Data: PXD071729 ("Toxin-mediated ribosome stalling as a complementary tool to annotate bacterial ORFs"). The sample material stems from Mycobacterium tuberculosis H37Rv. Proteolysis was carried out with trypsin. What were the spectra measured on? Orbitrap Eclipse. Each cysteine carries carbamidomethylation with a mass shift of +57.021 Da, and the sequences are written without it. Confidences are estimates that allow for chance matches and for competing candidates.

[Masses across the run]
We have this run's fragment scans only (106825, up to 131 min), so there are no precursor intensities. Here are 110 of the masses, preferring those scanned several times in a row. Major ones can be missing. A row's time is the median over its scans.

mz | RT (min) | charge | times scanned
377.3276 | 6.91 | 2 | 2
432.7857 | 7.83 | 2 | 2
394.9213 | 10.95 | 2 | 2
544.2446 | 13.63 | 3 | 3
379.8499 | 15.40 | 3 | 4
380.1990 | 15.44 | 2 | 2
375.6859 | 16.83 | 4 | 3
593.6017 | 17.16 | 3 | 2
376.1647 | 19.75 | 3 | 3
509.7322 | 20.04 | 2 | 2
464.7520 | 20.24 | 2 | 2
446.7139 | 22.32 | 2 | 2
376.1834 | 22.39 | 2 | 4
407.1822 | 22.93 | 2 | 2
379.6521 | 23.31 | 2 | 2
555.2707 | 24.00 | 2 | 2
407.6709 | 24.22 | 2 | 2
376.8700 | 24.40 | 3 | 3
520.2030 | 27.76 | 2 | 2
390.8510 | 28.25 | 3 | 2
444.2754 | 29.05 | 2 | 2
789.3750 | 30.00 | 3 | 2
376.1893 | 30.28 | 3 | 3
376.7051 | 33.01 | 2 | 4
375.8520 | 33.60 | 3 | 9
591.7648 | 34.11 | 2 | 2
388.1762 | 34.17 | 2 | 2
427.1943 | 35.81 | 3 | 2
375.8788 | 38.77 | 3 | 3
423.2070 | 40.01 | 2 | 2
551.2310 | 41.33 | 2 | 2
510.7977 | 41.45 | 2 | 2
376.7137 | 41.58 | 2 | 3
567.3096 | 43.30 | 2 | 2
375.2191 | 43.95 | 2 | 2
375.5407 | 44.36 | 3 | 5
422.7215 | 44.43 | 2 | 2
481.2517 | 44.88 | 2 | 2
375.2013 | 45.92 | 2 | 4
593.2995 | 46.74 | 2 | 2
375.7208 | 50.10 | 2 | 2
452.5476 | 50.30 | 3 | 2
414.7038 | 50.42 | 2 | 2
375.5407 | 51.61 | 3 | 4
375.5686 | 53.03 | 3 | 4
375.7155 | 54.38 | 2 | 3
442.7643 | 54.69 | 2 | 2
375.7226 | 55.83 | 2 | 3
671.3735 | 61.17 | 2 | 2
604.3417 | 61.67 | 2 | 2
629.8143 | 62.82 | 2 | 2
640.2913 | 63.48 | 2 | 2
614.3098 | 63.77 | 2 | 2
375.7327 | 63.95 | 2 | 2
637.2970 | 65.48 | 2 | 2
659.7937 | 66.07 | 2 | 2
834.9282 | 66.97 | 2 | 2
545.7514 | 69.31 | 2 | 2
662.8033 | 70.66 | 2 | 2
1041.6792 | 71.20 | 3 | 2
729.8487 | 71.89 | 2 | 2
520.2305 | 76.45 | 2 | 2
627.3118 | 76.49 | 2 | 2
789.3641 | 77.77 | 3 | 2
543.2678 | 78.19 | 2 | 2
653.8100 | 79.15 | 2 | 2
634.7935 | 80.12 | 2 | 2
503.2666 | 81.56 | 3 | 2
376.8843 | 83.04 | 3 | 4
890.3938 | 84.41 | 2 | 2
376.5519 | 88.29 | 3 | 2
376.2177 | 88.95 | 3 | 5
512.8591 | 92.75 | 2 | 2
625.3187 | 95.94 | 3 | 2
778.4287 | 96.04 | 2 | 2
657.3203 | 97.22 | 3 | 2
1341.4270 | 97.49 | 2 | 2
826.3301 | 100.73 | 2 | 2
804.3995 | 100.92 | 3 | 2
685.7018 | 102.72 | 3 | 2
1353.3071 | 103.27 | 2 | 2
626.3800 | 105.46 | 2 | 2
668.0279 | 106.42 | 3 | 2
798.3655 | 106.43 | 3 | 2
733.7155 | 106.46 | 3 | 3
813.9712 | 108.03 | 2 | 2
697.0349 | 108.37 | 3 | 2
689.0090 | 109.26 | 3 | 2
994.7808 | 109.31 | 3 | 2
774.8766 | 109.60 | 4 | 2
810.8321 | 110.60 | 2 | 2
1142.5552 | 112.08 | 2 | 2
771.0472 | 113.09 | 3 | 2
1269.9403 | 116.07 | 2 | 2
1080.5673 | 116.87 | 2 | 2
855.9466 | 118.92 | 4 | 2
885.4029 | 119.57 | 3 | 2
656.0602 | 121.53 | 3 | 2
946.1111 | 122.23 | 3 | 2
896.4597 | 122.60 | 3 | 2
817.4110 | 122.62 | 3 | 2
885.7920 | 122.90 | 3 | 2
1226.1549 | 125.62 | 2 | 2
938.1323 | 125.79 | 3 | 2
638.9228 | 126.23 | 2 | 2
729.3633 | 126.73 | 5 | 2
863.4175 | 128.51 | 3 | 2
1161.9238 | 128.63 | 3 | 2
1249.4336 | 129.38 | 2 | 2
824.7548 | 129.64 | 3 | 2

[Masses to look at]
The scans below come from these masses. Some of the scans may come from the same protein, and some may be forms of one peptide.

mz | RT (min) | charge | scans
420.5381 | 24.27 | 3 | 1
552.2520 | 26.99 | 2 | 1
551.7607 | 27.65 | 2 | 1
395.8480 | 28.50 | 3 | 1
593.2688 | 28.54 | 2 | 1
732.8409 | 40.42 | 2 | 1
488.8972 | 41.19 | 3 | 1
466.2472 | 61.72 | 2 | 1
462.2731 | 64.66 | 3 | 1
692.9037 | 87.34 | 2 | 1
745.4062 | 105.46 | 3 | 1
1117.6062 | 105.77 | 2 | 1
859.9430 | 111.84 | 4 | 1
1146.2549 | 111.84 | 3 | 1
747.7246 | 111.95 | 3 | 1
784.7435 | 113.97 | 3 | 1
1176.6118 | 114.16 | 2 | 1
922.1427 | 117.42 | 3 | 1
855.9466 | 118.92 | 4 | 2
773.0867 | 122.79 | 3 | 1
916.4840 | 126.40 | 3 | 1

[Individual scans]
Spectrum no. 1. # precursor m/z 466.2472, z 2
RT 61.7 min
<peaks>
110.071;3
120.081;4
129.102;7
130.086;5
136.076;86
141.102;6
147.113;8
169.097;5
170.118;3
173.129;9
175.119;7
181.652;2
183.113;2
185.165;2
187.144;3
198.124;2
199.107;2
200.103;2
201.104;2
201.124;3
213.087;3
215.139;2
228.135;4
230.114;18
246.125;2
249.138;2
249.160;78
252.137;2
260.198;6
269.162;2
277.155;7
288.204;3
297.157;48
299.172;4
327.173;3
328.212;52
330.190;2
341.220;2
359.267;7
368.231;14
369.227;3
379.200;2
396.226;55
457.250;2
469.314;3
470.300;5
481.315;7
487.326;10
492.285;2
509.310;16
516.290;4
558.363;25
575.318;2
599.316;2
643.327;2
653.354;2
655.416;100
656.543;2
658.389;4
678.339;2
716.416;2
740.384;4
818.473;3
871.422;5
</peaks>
Annotated peaks: nothing assigned
Possible identities: unknown
Part of the spectrum fits: LYPAQVIK [z=2] - y1 = 147.113, y2 = 260.198, b2 = 277.155, y3 = 359.267, y4 = 487.326, y5 = 558.363, y6 = 655.416, y7 = 818.473

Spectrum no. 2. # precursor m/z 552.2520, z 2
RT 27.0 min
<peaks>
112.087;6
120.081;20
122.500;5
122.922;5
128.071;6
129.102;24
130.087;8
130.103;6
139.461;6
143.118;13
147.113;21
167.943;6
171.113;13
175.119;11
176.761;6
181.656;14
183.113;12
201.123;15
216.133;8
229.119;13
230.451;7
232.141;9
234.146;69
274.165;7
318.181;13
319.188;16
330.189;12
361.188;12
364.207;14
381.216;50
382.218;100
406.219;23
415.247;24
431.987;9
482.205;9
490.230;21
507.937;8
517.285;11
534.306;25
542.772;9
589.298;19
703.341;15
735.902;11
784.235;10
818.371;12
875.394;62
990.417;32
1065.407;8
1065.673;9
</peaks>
Annotated peaks: y1 = 175.119, y2 = 232.141, y3 = 361.188, y4 = 490.230, y5 = 589.298, y6 = 703.341, y7 = 818.371, y8 = 875.394, y9 = 990.417, b2 = 229.119, a2 = 201.123, imm R-NH3 = 112.087
Possible identities: {"LDGN(+0.98)NVEEGR": "fairly high"}
Source protein: Succinate--CoA ligase [ADP-forming] subunit beta (sucC, P9WGC5)

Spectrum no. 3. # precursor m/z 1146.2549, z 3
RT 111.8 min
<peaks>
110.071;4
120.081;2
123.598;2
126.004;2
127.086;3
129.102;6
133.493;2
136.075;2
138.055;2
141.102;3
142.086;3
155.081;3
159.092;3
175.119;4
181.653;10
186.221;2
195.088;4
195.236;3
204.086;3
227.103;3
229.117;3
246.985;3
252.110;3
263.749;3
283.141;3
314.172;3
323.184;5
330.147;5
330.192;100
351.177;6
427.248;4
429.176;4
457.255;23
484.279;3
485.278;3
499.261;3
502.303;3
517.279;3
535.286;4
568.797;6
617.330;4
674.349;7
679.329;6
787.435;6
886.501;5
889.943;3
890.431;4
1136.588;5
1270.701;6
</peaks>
Annotated peaks: y4 = 502.303, y5 = 617.330, y6 = 674.349, y7 = 787.435, y8 = 886.501, y12 = 1270.701, b2 = 195.088, b3 = 252.110, b4 = 351.177, b11 = 1136.588, b11 2+ = 568.797, b19 2+ = 889.943, y1-H2O = 129.102, y4-NH3 = 485.278, y9-H2O 2+ = 484.279, a4 = 323.184, internal-PAN = 283.141, internal-DVV = 314.172, internal-GDQQ = 429.176, imm H = 110.071, imm F = 120.081
Possible identities: {"HGGVKPANFLDIGGGASAEVM(+15.99)AAGLDVVLGDQQVK": "fairly high"}
Source protein: Succinate--CoA ligase [ADP-forming] subunit beta (sucC, P9WGC5)

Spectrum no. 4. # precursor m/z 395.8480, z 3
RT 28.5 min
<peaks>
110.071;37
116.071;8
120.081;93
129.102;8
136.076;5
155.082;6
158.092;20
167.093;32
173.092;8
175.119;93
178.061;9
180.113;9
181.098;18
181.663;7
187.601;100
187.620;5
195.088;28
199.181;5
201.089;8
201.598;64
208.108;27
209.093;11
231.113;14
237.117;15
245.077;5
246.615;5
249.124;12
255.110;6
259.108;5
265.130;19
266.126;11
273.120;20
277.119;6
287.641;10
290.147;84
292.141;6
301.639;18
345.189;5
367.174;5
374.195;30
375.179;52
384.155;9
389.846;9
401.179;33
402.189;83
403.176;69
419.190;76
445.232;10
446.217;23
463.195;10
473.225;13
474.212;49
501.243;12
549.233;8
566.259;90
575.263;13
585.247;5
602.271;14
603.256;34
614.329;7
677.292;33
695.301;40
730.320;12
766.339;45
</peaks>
Annotated peaks: y1 = 175.119, y2 = 290.147, y3 = 419.190, y4 = 566.259, y5 = 695.301, y6 = 766.339, y1-NH3 = 158.092, y2-NH3 = 273.120, y3-H2O = 401.179, y4-NH3 = 549.233, y5-H2O = 677.292, b2-H2O = 208.108, b2-NH3 = 209.093, b3-H2O = 265.130, b4-H2O = 402.189, b4-NH3 = 403.176, b4-H2O 2+ = 201.598, b5-H2O = 473.225, b5-NH3 = 474.212, b5-H2O 2+ = 237.117, b6-H2O = 602.271, b6-NH3 = 603.256, b6-H2O 2+ = 301.639, precursor-H2O 3+ = 389.846, internal-PG = 155.082, internal-GH-CO = 167.093, internal-AE-CO = 173.092, internal-GH = 195.088, internal-AE = 201.089, internal-ED = 245.077, internal-EF-CO = 249.124, internal-EF-H2O = 259.108, internal-GHA = 266.126, internal-EF = 277.119, internal-PGH = 292.141, imm H = 110.071, imm F = 120.081
Possible identities: {"QPGHAEFEDR": "high"}
Source protein: Succinate--CoA ligase [ADP-forming] subunit beta (sucC, P9WGC5)

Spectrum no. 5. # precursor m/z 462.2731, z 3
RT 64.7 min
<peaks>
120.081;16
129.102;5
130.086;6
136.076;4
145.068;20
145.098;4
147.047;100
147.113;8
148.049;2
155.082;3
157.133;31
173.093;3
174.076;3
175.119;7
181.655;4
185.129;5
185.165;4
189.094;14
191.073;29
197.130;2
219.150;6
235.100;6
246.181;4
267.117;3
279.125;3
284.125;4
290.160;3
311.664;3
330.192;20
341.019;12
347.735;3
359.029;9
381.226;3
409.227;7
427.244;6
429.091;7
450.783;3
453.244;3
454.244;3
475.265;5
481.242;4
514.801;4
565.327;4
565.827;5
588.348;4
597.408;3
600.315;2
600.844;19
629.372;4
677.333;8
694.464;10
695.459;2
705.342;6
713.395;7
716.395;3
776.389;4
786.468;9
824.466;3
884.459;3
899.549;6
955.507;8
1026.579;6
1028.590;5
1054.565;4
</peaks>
Annotated peaks: y1 = 147.113, y2 = 246.181, y7 = 786.468, y8 = 899.549, y9 = 1028.590, y9 2+ = 514.801, y10 2+ = 565.327, y11 2+ = 600.844, b2 = 185.129, y1-H2O = 129.102, y1-NH3 = 130.086, a2 = 157.133, y10 2+ isotope = 565.827
Possible identities: {"AIATEIGRPVMVK": "high"}
Source protein: Succinate--CoA ligase [ADP-forming] subunit beta (sucC, P9WGC5)

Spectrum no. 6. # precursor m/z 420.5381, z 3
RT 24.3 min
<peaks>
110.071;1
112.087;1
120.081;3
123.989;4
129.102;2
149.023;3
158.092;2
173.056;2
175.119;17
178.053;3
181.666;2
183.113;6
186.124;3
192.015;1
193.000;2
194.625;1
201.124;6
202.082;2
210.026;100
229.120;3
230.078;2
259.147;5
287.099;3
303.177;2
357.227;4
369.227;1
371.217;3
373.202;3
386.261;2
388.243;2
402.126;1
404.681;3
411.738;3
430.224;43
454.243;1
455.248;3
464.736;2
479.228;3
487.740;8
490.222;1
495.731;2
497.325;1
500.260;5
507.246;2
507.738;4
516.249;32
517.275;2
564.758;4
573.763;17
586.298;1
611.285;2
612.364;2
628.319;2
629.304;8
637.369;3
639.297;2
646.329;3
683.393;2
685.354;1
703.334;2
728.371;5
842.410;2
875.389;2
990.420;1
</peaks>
Compared with scan 2, this peptide measures about 156.10 Da heavier. Recurring here: that scan's b2 and y1. Shifted by that mass: scan 2's y2 to 388.243 (y3 here), y4 to 646.329 (y5 here).
Annotated peaks: y1 = 175.119, y3 = 388.243, y3 2+ = 194.625, y4 2+ = 259.147, y5 = 646.329, y6 2+ = 373.202, y7 2+ = 430.224, y8 2+ = 487.740, y9 2+ = 516.249, y10 2+ = 573.763, b2 = 229.120, y1-NH3 = 158.092, y3-NH3 = 371.217, y4-NH3 = 500.260, y5-H2O = 628.319, y5-NH3 = 629.304, y6-NH3 = 728.371, y7-NH3 = 842.410, y8-NH3 2+ = 479.228, y9-H2O 2+ = 507.246, y9-NH3 2+ = 507.738, y10-H2O 2+ = 564.758, a2 = 201.124, internal-DG = 173.056, internal-N(+0.98)N-CO = 202.082, internal-N(+0.98)N = 230.078, internal-GN(+0.98)N = 287.099, internal-DGN(+0.98)N = 402.126, imm R-NH3 = 112.087
Possible identities: {"LDGN(+0.98)NVEEGRR": "high"}
Source protein: Succinate--CoA ligase [ADP-forming] subunit beta (sucC, P9WGC5)

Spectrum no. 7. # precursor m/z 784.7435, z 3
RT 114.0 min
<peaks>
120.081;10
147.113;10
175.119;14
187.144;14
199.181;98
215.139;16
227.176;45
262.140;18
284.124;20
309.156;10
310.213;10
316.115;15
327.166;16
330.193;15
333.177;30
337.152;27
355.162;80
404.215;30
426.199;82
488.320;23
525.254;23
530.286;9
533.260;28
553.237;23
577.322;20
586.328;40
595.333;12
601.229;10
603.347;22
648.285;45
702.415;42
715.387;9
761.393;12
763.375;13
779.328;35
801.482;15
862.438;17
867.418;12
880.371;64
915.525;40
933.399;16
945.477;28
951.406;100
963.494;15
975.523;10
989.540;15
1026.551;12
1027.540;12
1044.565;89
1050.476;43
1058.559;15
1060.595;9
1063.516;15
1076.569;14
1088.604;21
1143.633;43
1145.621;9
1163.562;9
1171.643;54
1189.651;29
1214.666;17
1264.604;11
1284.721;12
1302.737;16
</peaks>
Annotated peaks: y1 = 147.113, y2 = 262.140, y3 = 333.177, y4 = 404.215, y5 = 533.260, y6 = 648.285, y7 = 779.328, y8 = 880.371, y9 = 951.406, y10 = 1050.476, y11 = 1163.562, y12 = 1264.604, y20 2+ = 1063.516, b2 = 227.176, b9 = 989.540, b10 = 1088.604, b11 = 1189.651, b11 2+ = 595.333, b12 = 1302.737, y9-H2O = 933.399, b3-H2O = 310.213, b7-H2O = 761.393, b11-H2O = 1171.643, b11-H2O 2+ = 586.328, b12-H2O = 1284.721, a2 = 199.181, internal-LT-CO = 187.144, internal-LT = 215.139, internal-DEA = 316.115
Possible identities: {"ILTEANHPLVTLVATMDEAADK": "high"}
Source protein: Succinate--CoA ligase [ADP-forming] subunit beta (sucC, P9WGC5)

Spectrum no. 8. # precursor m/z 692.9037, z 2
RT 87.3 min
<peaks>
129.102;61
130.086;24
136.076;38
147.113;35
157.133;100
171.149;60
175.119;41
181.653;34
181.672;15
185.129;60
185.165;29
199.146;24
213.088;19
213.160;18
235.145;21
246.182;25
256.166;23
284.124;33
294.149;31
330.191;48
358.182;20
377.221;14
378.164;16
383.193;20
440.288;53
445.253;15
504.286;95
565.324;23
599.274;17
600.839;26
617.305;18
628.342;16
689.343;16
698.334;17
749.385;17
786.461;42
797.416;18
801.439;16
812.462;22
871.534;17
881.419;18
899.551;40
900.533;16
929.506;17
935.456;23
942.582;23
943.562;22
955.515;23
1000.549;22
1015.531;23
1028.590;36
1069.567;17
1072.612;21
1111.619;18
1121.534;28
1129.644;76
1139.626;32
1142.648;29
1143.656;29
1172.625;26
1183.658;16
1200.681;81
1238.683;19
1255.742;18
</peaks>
Same neutral mass as scan 5, at another charge, but 23 min later. Shared peaks include that scan's b2, y1, y2, y7, y8, y9, y10 2+ and y11 2+.
Annotated peaks: y1 = 147.113, y2 = 246.182, y3 = 377.221, y7 = 786.461, y8 = 899.551, y9 = 1028.590, y10 = 1129.644, y10 2+ = 565.324, y11 = 1200.681, y11 2+ = 600.839, b2 = 185.129, b3 = 256.166, b8 = 812.462, b11 = 1139.626, b12 = 1238.683, y1-H2O = 129.102, y1-NH3 = 130.086, y10-H2O = 1111.619, y11-NH3 = 1183.658, a2 = 157.133
Possible identities: {"AIATEIGRPVMVK": "high"}
Source protein: Succinate--CoA ligase [ADP-forming] subunit beta (sucC, P9WGC5)

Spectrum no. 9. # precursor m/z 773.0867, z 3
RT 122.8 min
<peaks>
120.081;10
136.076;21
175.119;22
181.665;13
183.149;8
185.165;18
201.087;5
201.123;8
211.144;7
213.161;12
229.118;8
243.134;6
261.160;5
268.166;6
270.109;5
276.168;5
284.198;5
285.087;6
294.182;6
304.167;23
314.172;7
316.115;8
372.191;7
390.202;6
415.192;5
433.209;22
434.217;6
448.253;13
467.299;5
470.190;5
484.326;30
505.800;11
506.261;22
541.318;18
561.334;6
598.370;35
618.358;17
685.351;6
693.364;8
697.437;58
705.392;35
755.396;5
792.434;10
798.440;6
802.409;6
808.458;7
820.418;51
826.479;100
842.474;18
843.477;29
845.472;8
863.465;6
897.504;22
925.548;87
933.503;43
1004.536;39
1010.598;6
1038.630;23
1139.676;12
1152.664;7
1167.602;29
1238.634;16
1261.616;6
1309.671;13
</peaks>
Annotated peaks: y1 = 175.119, y4 = 484.326, y5 = 598.370, y6 = 697.437, y7 = 826.479, y8 = 925.548, y9 = 1038.630, y10 = 1139.676, b2 = 304.167, b3 = 433.209, b5 = 693.364, b6 = 792.434, b7 = 863.465, y4-NH3 = 467.299, y7-H2O = 808.458, y10-H2O 2+ = 561.334, b3-H2O = 415.192, b11-H2O = 1261.616, a2 = 276.168, internal-PL-CO = 183.149, internal-LV-CO = 185.165, internal-AE = 201.087, internal-VE-CO = 201.123, internal-PL = 211.144, internal-LV = 213.161, internal-VE = 229.118, internal-EL = 243.134, internal-LF = 261.160, internal-AED = 316.115, internal-ELF-H2O = 372.191, internal-ELF = 390.202, imm F = 120.081
Possible identities: {"LW(+3.99)ELFVAEDATLVEVNPLVR": "fairly high"}
Source protein: Succinate--CoA ligase [ADP-forming] subunit beta (sucC, P9WGC5)

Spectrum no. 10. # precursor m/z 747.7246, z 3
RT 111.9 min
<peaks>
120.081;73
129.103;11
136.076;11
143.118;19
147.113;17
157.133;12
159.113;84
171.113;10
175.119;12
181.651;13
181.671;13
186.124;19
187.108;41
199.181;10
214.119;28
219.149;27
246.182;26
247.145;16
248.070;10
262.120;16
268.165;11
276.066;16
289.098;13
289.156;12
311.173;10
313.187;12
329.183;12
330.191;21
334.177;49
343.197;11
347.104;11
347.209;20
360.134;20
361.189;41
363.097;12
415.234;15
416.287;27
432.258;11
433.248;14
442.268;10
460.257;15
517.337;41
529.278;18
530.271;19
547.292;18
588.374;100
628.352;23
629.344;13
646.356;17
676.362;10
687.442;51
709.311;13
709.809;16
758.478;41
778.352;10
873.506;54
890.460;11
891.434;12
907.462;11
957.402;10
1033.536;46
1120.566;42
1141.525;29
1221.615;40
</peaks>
Annotated peaks: y1 = 147.113, y2 = 246.182, y4 = 416.287, y5 = 517.337, y6 = 588.374, y7 = 687.442, y8 = 758.478, y9 = 873.506, y10 = 1033.536, y11 = 1120.566, y12 = 1221.615, b2 = 187.108, b3 = 334.177, b4 = 433.248, b5 = 547.292, b6 = 646.356, b9 = 907.462, y1-H2O = 129.103, b4-H2O = 415.234, b5-H2O = 529.278, b6-H2O = 628.352, a2 = 159.113, internal-GI-CO = 143.118, internal-GI = 171.113, internal-VN-CO = 186.124, internal-VN = 214.119, internal-VF-CO = 219.149, internal-VF = 247.145, internal-SC = 248.070, internal-FGG = 262.120, internal-CD = 276.066, internal-VNV = 313.187, internal-GGIT = 329.183, internal-AVAT = 343.197, internal-CDA = 347.104, internal-FVN = 361.189, internal-SCD = 363.097, internal-VFVN = 460.257, imm F = 120.081
Possible identities: {"SVFVNVFGGITSCDAVATGIVK": "high"}
Source protein: Succinate--CoA ligase [ADP-forming] subunit beta (sucC, P9WGC5)

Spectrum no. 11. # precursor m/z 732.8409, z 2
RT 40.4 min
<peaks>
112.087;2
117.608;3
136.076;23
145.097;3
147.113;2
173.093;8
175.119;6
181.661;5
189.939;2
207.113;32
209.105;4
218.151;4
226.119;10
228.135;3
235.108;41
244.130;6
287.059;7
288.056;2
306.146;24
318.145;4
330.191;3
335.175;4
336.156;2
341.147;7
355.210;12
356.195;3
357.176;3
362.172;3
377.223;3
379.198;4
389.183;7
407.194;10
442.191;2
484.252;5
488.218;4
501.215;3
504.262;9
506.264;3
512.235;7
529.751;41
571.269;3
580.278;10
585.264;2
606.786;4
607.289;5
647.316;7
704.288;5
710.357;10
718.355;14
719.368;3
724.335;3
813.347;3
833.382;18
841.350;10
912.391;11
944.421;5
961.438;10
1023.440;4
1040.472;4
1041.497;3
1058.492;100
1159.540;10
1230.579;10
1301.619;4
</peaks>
Annotated peaks: y1 = 147.113, y2 = 218.151, y3 = 355.210, y4 = 484.252, y5 = 647.316, y6 = 718.355, y7 = 833.382, y8 = 961.438, y9 = 1058.492, y9 2+ = 529.751, y10 = 1159.540, y10 2+ = 580.278, y11 = 1230.579, y12 = 1301.619, b2 = 235.108, b3 = 306.146, b4 = 407.194, y8-NH3 = 944.421, y10-H2O 2+ = 571.269, y11-H2O 2+ = 606.786, b4-H2O = 389.183, a2 = 207.113, a4 = 379.198, precursor-NH3 2+ = 724.335, internal-AT-CO = 145.097, internal-AT = 173.093, internal-HA = 209.105, internal-PQ = 226.119, internal-AAT = 244.130, internal-PQD = 341.147, internal-PQDAYE = 704.288, imm Y = 136.076, y11-H2O 2+ isotope = 607.289
Possible identities: {"YAATPQDAYEHAK": "high"}
Source protein: Succinate--CoA ligase [ADP-forming] subunit beta (sucC, P9WGC5)

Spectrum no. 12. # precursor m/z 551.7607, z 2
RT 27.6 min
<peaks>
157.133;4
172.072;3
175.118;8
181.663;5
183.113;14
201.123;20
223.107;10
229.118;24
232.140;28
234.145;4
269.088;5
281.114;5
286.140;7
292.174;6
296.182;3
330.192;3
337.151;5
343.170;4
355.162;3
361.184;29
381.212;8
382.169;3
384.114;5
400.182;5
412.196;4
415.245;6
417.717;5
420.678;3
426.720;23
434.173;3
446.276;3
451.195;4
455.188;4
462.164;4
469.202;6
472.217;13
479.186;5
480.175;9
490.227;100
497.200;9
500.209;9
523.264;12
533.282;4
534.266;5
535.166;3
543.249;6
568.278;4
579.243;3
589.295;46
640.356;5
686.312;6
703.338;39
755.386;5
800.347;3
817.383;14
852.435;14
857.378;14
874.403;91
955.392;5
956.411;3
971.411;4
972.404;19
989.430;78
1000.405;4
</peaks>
Relative to scan 2, the neutral mass is about 0.98 Da lighter. The peaks in common include that scan's b2, y1, y2, y3, y4, y5 and y6. Shifted by that mass: that scan's y7 to 817.383, y8 to 874.403, y9 to 989.430.
Annotated peaks: y1 = 175.118, y2 = 232.140, y3 = 361.184, y4 = 490.227, y5 = 589.295, y6 = 703.338, y7 = 817.383, y8 = 874.403, y9 = 989.430, b2 = 229.118, b3 = 286.140, b4 = 400.182, y3-H2O = 343.170, y4-H2O = 472.217, y6-NH3 = 686.312, y7-NH3 = 800.347, y8-NH3 = 857.378, y9-H2O = 971.411, y9-NH3 = 972.404, b4-H2O = 382.169, b5-NH3 = 497.200, a2 = 201.123, precursor-NH3 2+ = 543.249, internal-GN = 172.072
Possible identities: {"LDGNNVEEGR": "high"}
Source protein: Succinate--CoA ligase [ADP-forming] subunit beta (sucC, P9WGC5)
Apparently also in the isolation window: SYPDGHTAVR [z=2] - y4 = 446.276, y6 = 640.356, y7 = 755.386, y8 = 852.435

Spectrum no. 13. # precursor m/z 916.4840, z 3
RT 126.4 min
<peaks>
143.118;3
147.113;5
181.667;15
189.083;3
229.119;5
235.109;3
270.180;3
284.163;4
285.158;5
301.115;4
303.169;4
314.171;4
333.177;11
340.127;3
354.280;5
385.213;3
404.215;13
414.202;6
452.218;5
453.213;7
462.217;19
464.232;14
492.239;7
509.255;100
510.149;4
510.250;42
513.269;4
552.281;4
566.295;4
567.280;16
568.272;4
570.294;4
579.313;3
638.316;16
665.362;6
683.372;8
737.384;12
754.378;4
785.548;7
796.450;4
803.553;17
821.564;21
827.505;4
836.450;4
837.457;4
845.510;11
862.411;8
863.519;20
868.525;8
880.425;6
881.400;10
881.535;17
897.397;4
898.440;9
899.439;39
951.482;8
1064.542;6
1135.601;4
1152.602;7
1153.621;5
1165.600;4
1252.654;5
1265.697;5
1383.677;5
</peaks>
Annotated peaks: y1 = 147.113, y3 = 333.177, y4 = 404.215, y5 = 567.280, y6 = 638.316, y7 = 737.384, y8 = 836.450, y9 = 951.482, y11 = 1165.600, y12 = 1252.654, y13 = 1383.677, b2 = 229.119, b4 = 414.202, b5 = 513.269, b6 = 570.294, b7 = 683.372, b8 = 796.450, b13 = 1152.602, b14 = 1265.697, b6-H2O = 552.281, b7-H2O = 665.362, internal-VGI = 270.180, internal-GQV = 285.158, internal-DGQ = 301.115, internal-DVV = 314.171
Possible identities: {"LDGQVGIIGNGAGLVMSTLDVVAYAGEK": "high"}
Source protein: Succinate--CoA ligase [ADP-forming] subunit beta (sucC, P9WGC5)

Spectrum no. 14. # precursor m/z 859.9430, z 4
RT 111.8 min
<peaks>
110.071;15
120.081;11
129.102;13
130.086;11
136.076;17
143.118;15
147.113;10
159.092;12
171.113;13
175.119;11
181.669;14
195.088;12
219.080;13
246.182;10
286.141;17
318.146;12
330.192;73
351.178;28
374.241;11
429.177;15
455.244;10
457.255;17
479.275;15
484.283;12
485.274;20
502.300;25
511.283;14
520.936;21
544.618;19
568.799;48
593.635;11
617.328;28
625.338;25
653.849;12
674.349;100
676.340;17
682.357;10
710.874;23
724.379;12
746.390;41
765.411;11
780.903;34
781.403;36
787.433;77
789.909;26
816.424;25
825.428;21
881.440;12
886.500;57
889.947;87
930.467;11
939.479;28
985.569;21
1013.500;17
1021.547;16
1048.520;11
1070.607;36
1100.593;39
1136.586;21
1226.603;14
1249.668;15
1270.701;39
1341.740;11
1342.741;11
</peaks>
The same neutral mass as scan 3, in a different charge state and at about the same time. Recurring here: scan 3's b11 2+, b19 2+, y4, y5, y6, y7, y8 and y12.
Annotated peaks: y1 = 147.113, y2 = 246.182, y3 = 374.241, y4 = 502.300, y5 = 617.328, y6 = 674.349, y7 = 787.433, y8 = 886.500, y9 = 985.569, y10 = 1100.593, y12 = 1270.701, y13 = 1341.740, b2 = 195.088, b4 = 351.178, b5 = 479.275, b10 2+ = 511.283, b11 = 1136.586, b11 2+ = 568.799, b12 = 1249.668, b12 2+ = 625.338, b13 2+ = 653.849, b14 2+ = 682.357, b14 3+ = 455.244, b15 2+ = 710.874, b16 2+ = 746.390, b17 2+ = 789.909, b18 2+ = 825.428, b19 2+ = 889.947, b19 3+ = 593.635, b20 2+ = 939.479, b22 2+ = 1048.520, b26 2+ = 1226.603, y1-H2O = 129.102, y1-NH3 = 130.086, y4-NH3 = 485.274, y9-H2O 2+ = 484.283, b17-H2O 2+ = 780.903, b18-H2O 2+ = 816.424, b19-NH3 2+ = 881.440, b20-H2O 2+ = 930.467, internal-IG-CO = 143.118, internal-IG = 171.113, internal-M(+15.99)A = 219.080, internal-DIG = 286.141, internal-VM(+15.99)A = 318.146, internal-GDQQ = 429.177, imm H = 110.071, imm F = 120.081, b17-H2O 2+ isotope = 781.403, y13 isotope = 1342.741
Possible identities: {"HGGVKPANFLDIGGGASAEVM(+15.99)AAGLDVVLGDQQVK": "high"}
Source protein: Succinate--CoA ligase [ADP-forming] subunit beta (sucC, P9WGC5)

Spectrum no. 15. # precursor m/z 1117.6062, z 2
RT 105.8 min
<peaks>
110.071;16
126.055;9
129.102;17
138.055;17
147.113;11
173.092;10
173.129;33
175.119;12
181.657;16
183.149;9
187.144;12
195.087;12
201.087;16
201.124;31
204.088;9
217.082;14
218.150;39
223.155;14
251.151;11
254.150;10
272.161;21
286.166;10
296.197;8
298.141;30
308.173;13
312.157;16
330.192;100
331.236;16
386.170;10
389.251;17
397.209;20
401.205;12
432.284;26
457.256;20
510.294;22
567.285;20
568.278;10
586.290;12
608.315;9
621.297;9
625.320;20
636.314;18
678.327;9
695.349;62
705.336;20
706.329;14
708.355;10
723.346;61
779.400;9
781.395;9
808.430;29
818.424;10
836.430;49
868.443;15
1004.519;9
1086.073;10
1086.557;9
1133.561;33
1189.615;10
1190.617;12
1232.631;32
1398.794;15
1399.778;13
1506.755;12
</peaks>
Annotated peaks: y1 = 147.113, y2 = 218.150, y3 = 331.236, y4 = 432.284, y14 = 1398.794, b2 = 201.124, b3 = 272.161, b4 = 401.205, b6 = 586.290, b7 = 723.346, b8 = 836.430, b10 = 1004.519, b11 = 1133.561, b11 2+ = 567.285, b12 = 1232.631, b15 2+ = 781.395, y1-H2O = 129.102, b3-H2O = 254.150, b6-H2O = 568.278, b7-H2O = 705.336, b8-H2O = 818.424, b12-NH3 2+ = 608.315, a2 = 173.129, a7 = 695.349, a8 = 808.430, internal-TA = 173.092, internal-GH = 195.087, internal-AE = 201.087, internal-DT = 217.082, internal-HL-CO = 223.155, internal-HL = 251.151, internal-PAE = 298.141, internal-GHL = 308.173, internal-AEQG = 386.170, internal-PAEV = 397.209, internal-PAEVL = 510.294, internal-PAEVLD = 625.320, imm H = 110.071
Possible identities: {"SIAEQGHLPAEVLDTAAVTIAK": "high"}
Source protein: Succinate--CoA ligase [ADP-forming] subunit beta (sucC, P9WGC5)

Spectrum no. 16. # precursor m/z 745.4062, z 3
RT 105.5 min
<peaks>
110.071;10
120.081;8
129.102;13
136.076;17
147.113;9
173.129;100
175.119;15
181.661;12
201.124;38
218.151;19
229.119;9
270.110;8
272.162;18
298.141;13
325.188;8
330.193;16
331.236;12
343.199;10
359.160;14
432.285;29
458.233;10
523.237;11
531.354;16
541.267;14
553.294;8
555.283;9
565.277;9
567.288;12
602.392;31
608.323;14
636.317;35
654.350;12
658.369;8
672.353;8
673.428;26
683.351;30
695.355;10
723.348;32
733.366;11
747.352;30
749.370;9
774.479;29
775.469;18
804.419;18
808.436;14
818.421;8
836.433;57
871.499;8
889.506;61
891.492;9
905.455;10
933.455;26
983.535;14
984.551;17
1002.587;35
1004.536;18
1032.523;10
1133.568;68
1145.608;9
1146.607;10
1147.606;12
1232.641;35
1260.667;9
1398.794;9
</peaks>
Same neutral mass as scan 15, in a different charge state and at about the same time. The peaks in common include that scan's b11, b11 2+, b12, y1, y2, y3, y4 and y14.
Annotated peaks: y1 = 147.113, y2 = 218.151, y3 = 331.236, y4 = 432.285, y5 = 531.354, y6 = 602.392, y7 = 673.428, y8 = 774.479, y9 = 889.506, y10 = 1002.587, y14 = 1398.794, b2 = 201.124, b3 = 272.162, b7 = 723.348, b8 = 836.433, b10 = 1004.536, b11 = 1133.568, b11 2+ = 567.288, b12 = 1232.641, y1-H2O = 129.102, y9-H2O = 871.499, b8-H2O = 818.421, a2 = 173.129, a7 = 695.355, a8 = 808.436, internal-EV = 229.119, internal-PAE = 298.141, internal-TAAV = 343.199, internal-DTAA = 359.160, imm H = 110.071
Possible identities: {"SIAEQGHLPAEVLDTAAVTIAK": "high"}
Source protein: Succinate--CoA ligase [ADP-forming] subunit beta (sucC, P9WGC5)

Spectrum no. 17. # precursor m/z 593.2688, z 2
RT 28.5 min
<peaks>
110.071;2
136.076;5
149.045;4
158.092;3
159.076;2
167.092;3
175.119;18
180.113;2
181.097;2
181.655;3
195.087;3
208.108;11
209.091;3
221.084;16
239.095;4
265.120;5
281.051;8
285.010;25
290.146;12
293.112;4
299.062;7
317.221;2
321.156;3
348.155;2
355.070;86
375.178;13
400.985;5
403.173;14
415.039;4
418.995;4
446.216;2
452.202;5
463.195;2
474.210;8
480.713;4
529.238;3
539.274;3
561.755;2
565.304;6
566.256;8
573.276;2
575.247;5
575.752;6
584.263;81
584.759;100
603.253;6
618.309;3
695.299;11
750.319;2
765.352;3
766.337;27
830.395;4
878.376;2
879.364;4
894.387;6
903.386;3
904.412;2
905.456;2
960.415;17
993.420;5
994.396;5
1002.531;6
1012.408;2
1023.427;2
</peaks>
Same neutral mass as scan 4, in a different charge state and at about the same time. Recurring here: that scan's y1, y2, y4, y5 and y6.
Annotated peaks: y1 = 175.119, y2 = 290.146, y4 = 566.256, y5 = 695.299, y5 2+ = 348.155, y6 = 766.337, y7 2+ = 452.202, y8 = 960.415, y8 2+ = 480.713, y9 2+ = 529.238, y1-NH3 = 158.092, b2-H2O = 208.108, b2-NH3 = 209.091, b4-NH3 = 403.173, b5-NH3 = 474.210, b6-NH3 = 603.253, b7-NH3 = 750.319, b8-H2O = 878.376, b8-NH3 = 879.364, b9-NH3 = 994.396, precursor-H2O 2+ = 584.263, precursor-NH3 2+ = 584.759, internal-GH-CO = 167.092, internal-GH = 195.087, imm H = 110.071
Possible identities: {"QPGHAEFEDR": "high"}
Source protein: Succinate--CoA ligase [ADP-forming] subunit beta (sucC, P9WGC5)

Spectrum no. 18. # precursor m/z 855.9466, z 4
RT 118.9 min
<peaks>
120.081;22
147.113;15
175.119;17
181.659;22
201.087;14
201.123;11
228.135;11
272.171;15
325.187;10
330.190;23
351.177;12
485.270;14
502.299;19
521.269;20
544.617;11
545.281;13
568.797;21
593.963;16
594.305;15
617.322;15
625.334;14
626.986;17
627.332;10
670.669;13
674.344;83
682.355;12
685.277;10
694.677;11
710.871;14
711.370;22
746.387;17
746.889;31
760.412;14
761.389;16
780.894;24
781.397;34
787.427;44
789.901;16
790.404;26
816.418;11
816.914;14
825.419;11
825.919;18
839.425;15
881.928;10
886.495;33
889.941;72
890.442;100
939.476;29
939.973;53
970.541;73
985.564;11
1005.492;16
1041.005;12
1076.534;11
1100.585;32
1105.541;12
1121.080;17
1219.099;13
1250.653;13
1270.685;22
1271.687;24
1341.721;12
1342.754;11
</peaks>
Compared with scan 3, the neutral mass is about 15.99 Da lighter. Recurring here: that scan's b11 2+, b19 2+, y4, y5, y6, y7, y8 and y12.
Annotated peaks: y1 = 147.113, y4 = 502.299, y5 = 617.322, y6 = 674.344, y7 = 787.427, y8 = 886.495, y9 = 985.564, y10 = 1100.585, y12 = 1270.685, y13 = 1341.721, b4 = 351.177, b11 2+ = 568.797, b12 2+ = 625.334, b14 2+ = 682.355, b15 2+ = 710.871, b16 2+ = 746.387, b17 2+ = 789.901, b18 2+ = 825.419, b19 2+ = 889.941, b20 2+ = 939.476, y4-NH3 = 485.270, y12-NH3 2+ = 627.332, b17-H2O 2+ = 780.894, b17-NH3 2+ = 781.397, b18-H2O 2+ = 816.418, b18-NH3 2+ = 816.914, internal-AE = 201.087, internal-QV = 228.135, imm F = 120.081, b15 2+ isotope = 711.370, b17 2+ isotope = 790.404, b18 2+ isotope = 825.919, b19 2+ isotope = 890.442, b20 2+ isotope = 939.973, y12 isotope = 1271.687
Possible identities: {"HGGVKPANFLDIGGGASAEVMAAGLDVVLGDQQVK": "high"}
Source protein: Succinate--CoA ligase [ADP-forming] subunit beta (sucC, P9WGC5)

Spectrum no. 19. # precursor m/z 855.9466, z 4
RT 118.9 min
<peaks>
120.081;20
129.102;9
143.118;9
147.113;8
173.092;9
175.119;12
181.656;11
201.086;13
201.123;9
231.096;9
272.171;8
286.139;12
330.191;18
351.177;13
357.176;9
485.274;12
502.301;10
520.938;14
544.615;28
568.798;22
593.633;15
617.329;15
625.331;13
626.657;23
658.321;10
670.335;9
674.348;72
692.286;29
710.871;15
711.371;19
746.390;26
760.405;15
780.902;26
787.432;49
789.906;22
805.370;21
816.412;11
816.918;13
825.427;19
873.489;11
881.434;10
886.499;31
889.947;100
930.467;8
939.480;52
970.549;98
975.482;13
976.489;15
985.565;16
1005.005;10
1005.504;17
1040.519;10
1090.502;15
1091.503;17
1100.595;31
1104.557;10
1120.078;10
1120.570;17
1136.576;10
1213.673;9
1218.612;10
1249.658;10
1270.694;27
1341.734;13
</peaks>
The same precursor as scan 18 and at about the same time. Recurring here: that scan's y5, y6, y7, y8, y9, y10, y12 and y13.
Annotated peaks: y1 = 147.113, y4 = 502.301, y5 = 617.329, y6 = 674.348, y7 = 787.432, y8 = 886.499, y9 = 985.565, y10 = 1100.595, y11 = 1213.673, y12 = 1270.694, y13 = 1341.734, b4 = 351.177, b11 = 1136.576, b11 2+ = 568.798, b12 = 1249.658, b12 2+ = 625.331, b15 2+ = 710.871, b16 2+ = 746.390, b17 2+ = 789.906, b18 2+ = 825.427, b19 2+ = 889.947, b19 3+ = 593.633, b20 2+ = 939.480, b20 3+ = 626.657, b21 2+ = 1005.005, b21 3+ = 670.335, b22 2+ = 1040.519, b24 2+ = 1104.557, b26 2+ = 1218.612, y1-H2O = 129.102, y4-NH3 = 485.274, b17-H2O 2+ = 780.902, b18-H2O 2+ = 816.412, b18-NH3 2+ = 816.918, b19-NH3 2+ = 881.434, b20-H2O 2+ = 930.467, internal-AE-CO = 173.092, internal-AE = 201.086, internal-DIG = 286.139, internal-AGLD = 357.176, internal-PANFLD = 658.321, imm F = 120.081, b15 2+ isotope = 711.371, b21 2+ isotope = 1005.504
Possible identities: {"HGGVKPANFLDIGGGASAEVMAAGLDVVLGDQQVK": "high"}
Source protein: Succinate--CoA ligase [ADP-forming] subunit beta (sucC, P9WGC5)

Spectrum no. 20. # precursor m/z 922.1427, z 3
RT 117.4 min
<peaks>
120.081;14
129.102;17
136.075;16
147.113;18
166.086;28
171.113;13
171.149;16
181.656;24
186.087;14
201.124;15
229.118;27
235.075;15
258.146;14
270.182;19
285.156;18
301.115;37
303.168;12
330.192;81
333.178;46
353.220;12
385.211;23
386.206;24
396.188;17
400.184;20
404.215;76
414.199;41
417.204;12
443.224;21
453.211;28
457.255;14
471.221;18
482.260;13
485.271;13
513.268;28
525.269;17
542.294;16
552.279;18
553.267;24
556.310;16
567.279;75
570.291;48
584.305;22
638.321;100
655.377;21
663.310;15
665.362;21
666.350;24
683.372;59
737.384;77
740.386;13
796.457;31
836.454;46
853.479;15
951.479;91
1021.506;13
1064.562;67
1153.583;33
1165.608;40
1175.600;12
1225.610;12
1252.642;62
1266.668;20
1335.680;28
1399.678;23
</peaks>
Compared with scan 13, this peptide measures about 16.98 Da heavier. Recurring here: scan 13's y4, y5, y6, y7, y8, y9, y11 and y12.
Annotated peaks: y1 = 147.113, y3 = 333.178, y4 = 404.215, y5 = 567.279, y6 = 638.321, y7 = 737.384, y8 = 836.454, y9 = 951.479, y10 = 1064.562, y11 = 1165.608, y12 = 1252.642, y13 = 1399.678, b2 = 229.118, b4 = 414.199, b5 = 513.268, b6 = 570.291, b7 = 683.372, b8 = 796.457, b9 = 853.479, b13 = 1153.583, b14 = 1266.668, y1-H2O = 129.102, y4-H2O = 386.206, y13-CH4SO = 1335.680, b4-H2O = 396.188, b6-H2O = 552.279, b6-NH3 = 553.267, b7-H2O = 665.362, b7-NH3 = 666.350, a2 = 201.124, a3 = 258.146, a5 = 485.271, a6 = 542.294, a7 = 655.377, internal-GI = 171.113, internal-GQ = 186.087, internal-M(+15.99)S = 235.075, internal-VGI = 270.182, internal-GQV = 285.156, internal-DGQ = 301.115, internal-DVVA = 385.211, internal-DGQV = 400.184, imm Y = 136.075
Possible identities: {"LDGQVGIIGN(+0.98)GAGLVM(+15.99)STLDVVAYAGEK": "fairly high"}
Source protein: Succinate--CoA ligase [ADP-forming] subunit beta (sucC, P9WGC5)

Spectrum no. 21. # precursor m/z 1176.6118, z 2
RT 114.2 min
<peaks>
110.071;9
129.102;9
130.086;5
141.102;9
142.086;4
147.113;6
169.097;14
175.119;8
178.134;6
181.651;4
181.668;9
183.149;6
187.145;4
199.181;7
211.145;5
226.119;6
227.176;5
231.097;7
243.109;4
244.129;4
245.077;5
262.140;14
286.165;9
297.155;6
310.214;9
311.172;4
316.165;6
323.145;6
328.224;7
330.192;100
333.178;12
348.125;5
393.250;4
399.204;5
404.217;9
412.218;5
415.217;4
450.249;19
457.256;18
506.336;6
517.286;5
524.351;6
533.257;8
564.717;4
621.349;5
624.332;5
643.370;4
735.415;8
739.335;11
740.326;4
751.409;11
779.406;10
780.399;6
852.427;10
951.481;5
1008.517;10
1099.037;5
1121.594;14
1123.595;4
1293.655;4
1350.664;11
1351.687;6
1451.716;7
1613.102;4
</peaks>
Same neutral mass as scan 7, in a different charge state and at about the same time. Recurring here: that scan's b2, y1, y2, y3, y4 and y5.
Annotated peaks: y1 = 147.113, y2 = 262.140, y3 = 333.178, y4 = 404.217, y5 = 533.257, b2 = 227.176, b3 = 328.224, b7 = 779.406, y1-H2O = 129.102, y1-NH3 = 130.086, y2-H2O = 244.129, b3-H2O = 310.214, b6-H2O = 624.332, a2 = 199.181, a7 = 751.409, internal-ANH = 323.145, internal-TMD = 348.125, internal-LTEA = 415.217, imm H = 110.071
Possible identities: {"ILTEANHPLVTLVATMDEAADK": "fairly high"}
Source protein: Succinate--CoA ligase [ADP-forming] subunit beta (sucC, P9WGC5)
Apparently also in the isolation window: GNAINTVGELPAVGSPAPAFTLTGGDLGVISSDQFR [z=3] - y1 = 175.119, b3 = 243.109, y3 = 450.249, y6 = 739.335, y7 = 852.427, y9 = 1008.517, y10 = 1121.594, y12 = 1293.655, y13 = 1350.664, y14 = 1451.716

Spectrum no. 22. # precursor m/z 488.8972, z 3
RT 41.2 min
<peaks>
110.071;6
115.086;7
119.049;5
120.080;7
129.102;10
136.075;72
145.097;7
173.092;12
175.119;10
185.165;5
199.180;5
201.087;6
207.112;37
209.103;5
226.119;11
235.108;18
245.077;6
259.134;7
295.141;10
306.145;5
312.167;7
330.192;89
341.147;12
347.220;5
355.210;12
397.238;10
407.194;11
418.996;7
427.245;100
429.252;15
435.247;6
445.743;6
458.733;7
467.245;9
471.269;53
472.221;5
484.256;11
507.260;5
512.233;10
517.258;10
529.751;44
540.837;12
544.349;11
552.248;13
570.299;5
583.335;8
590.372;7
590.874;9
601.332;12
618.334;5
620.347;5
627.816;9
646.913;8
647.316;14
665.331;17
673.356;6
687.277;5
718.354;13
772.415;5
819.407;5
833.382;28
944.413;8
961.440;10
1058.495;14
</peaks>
Same neutral mass as scan 11, at another charge. The peaks in common include scan 11's y3, y4, y5, y6, y7, y8, y9 and y9 2+.
Annotated peaks: y3 = 355.210, y4 = 484.256, y5 = 647.316, y6 = 718.354, y7 = 833.382, y8 = 961.440, y9 = 1058.495, y9 2+ = 529.751, b2 = 235.108, b3 = 306.145, b4 = 407.194, y1-H2O = 129.102, y8-NH3 = 944.413, y8-H2O 2+ = 472.221, a2 = 207.112, internal-PQD = 341.147, imm H = 110.071, imm Y = 136.075
Possible identities: {"YAATPQDAYEHAK": "high"}
Source protein: Succinate--CoA ligase [ADP-forming] subunit beta (sucC, P9WGC5)

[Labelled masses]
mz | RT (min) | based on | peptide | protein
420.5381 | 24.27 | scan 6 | LDGN(+0.98)NVEEGRR | sucC
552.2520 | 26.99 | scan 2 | LDGN(+0.98)NVEEGR | sucC
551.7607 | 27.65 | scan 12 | LDGNNVEEGR | sucC
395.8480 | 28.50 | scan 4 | QPGHAEFEDR | sucC
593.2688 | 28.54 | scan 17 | QPGHAEFEDR | sucC
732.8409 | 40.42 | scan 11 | YAATPQDAYEHAK | sucC
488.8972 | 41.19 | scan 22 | YAATPQDAYEHAK | sucC
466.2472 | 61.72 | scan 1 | unknown | -
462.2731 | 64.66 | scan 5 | AIATEIGRPVMVK | sucC
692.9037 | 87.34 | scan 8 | AIATEIGRPVMVK | sucC
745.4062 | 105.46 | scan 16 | SIAEQGHLPAEVLDTAAVTIAK | sucC
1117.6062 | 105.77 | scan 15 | SIAEQGHLPAEVLDTAAVTIAK | sucC
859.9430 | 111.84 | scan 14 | HGGVKPANFLDIGGGASAEVM(+15.99)AAGLDVVLGDQQVK | sucC
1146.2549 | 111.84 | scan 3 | HGGVKPANFLDIGGGASAEVM(+15.99)AAGLDVVLGDQQVK | sucC
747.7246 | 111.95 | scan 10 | SVFVNVFGGITSCDAVATGIVK | sucC
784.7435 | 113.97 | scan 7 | ILTEANHPLVTLVATMDEAADK | sucC
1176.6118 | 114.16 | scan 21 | ILTEANHPLVTLVATMDEAADK | sucC
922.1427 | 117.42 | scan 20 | LDGQVGIIGN(+0.98)GAGLVM(+15.99)STLDVVAYAGEK | sucC
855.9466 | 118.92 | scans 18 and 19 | HGGVKPANFLDIGGGASAEVMAAGLDVVLGDQQVK | sucC
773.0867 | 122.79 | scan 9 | LW(+3.99)ELFVAEDATLVEVNPLVR | sucC
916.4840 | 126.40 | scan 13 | LDGQVGIIGNGAGLVMSTLDVVAYAGEK | sucC

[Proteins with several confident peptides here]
- Scans 2, 3, 4, 5, 6, 7, 8, 9, 10, 11, 12, 13, 14, 15, 16, 17, 18, 19, 20, 21 and 22: 11 peptides of Succinate--CoA ligase [ADP-forming] subunit beta (sucC, P9WGC5). These scans cover residues 33-45, 61-73, 154-195, 218-227, 247-331 and 348-380 of its 387 residues.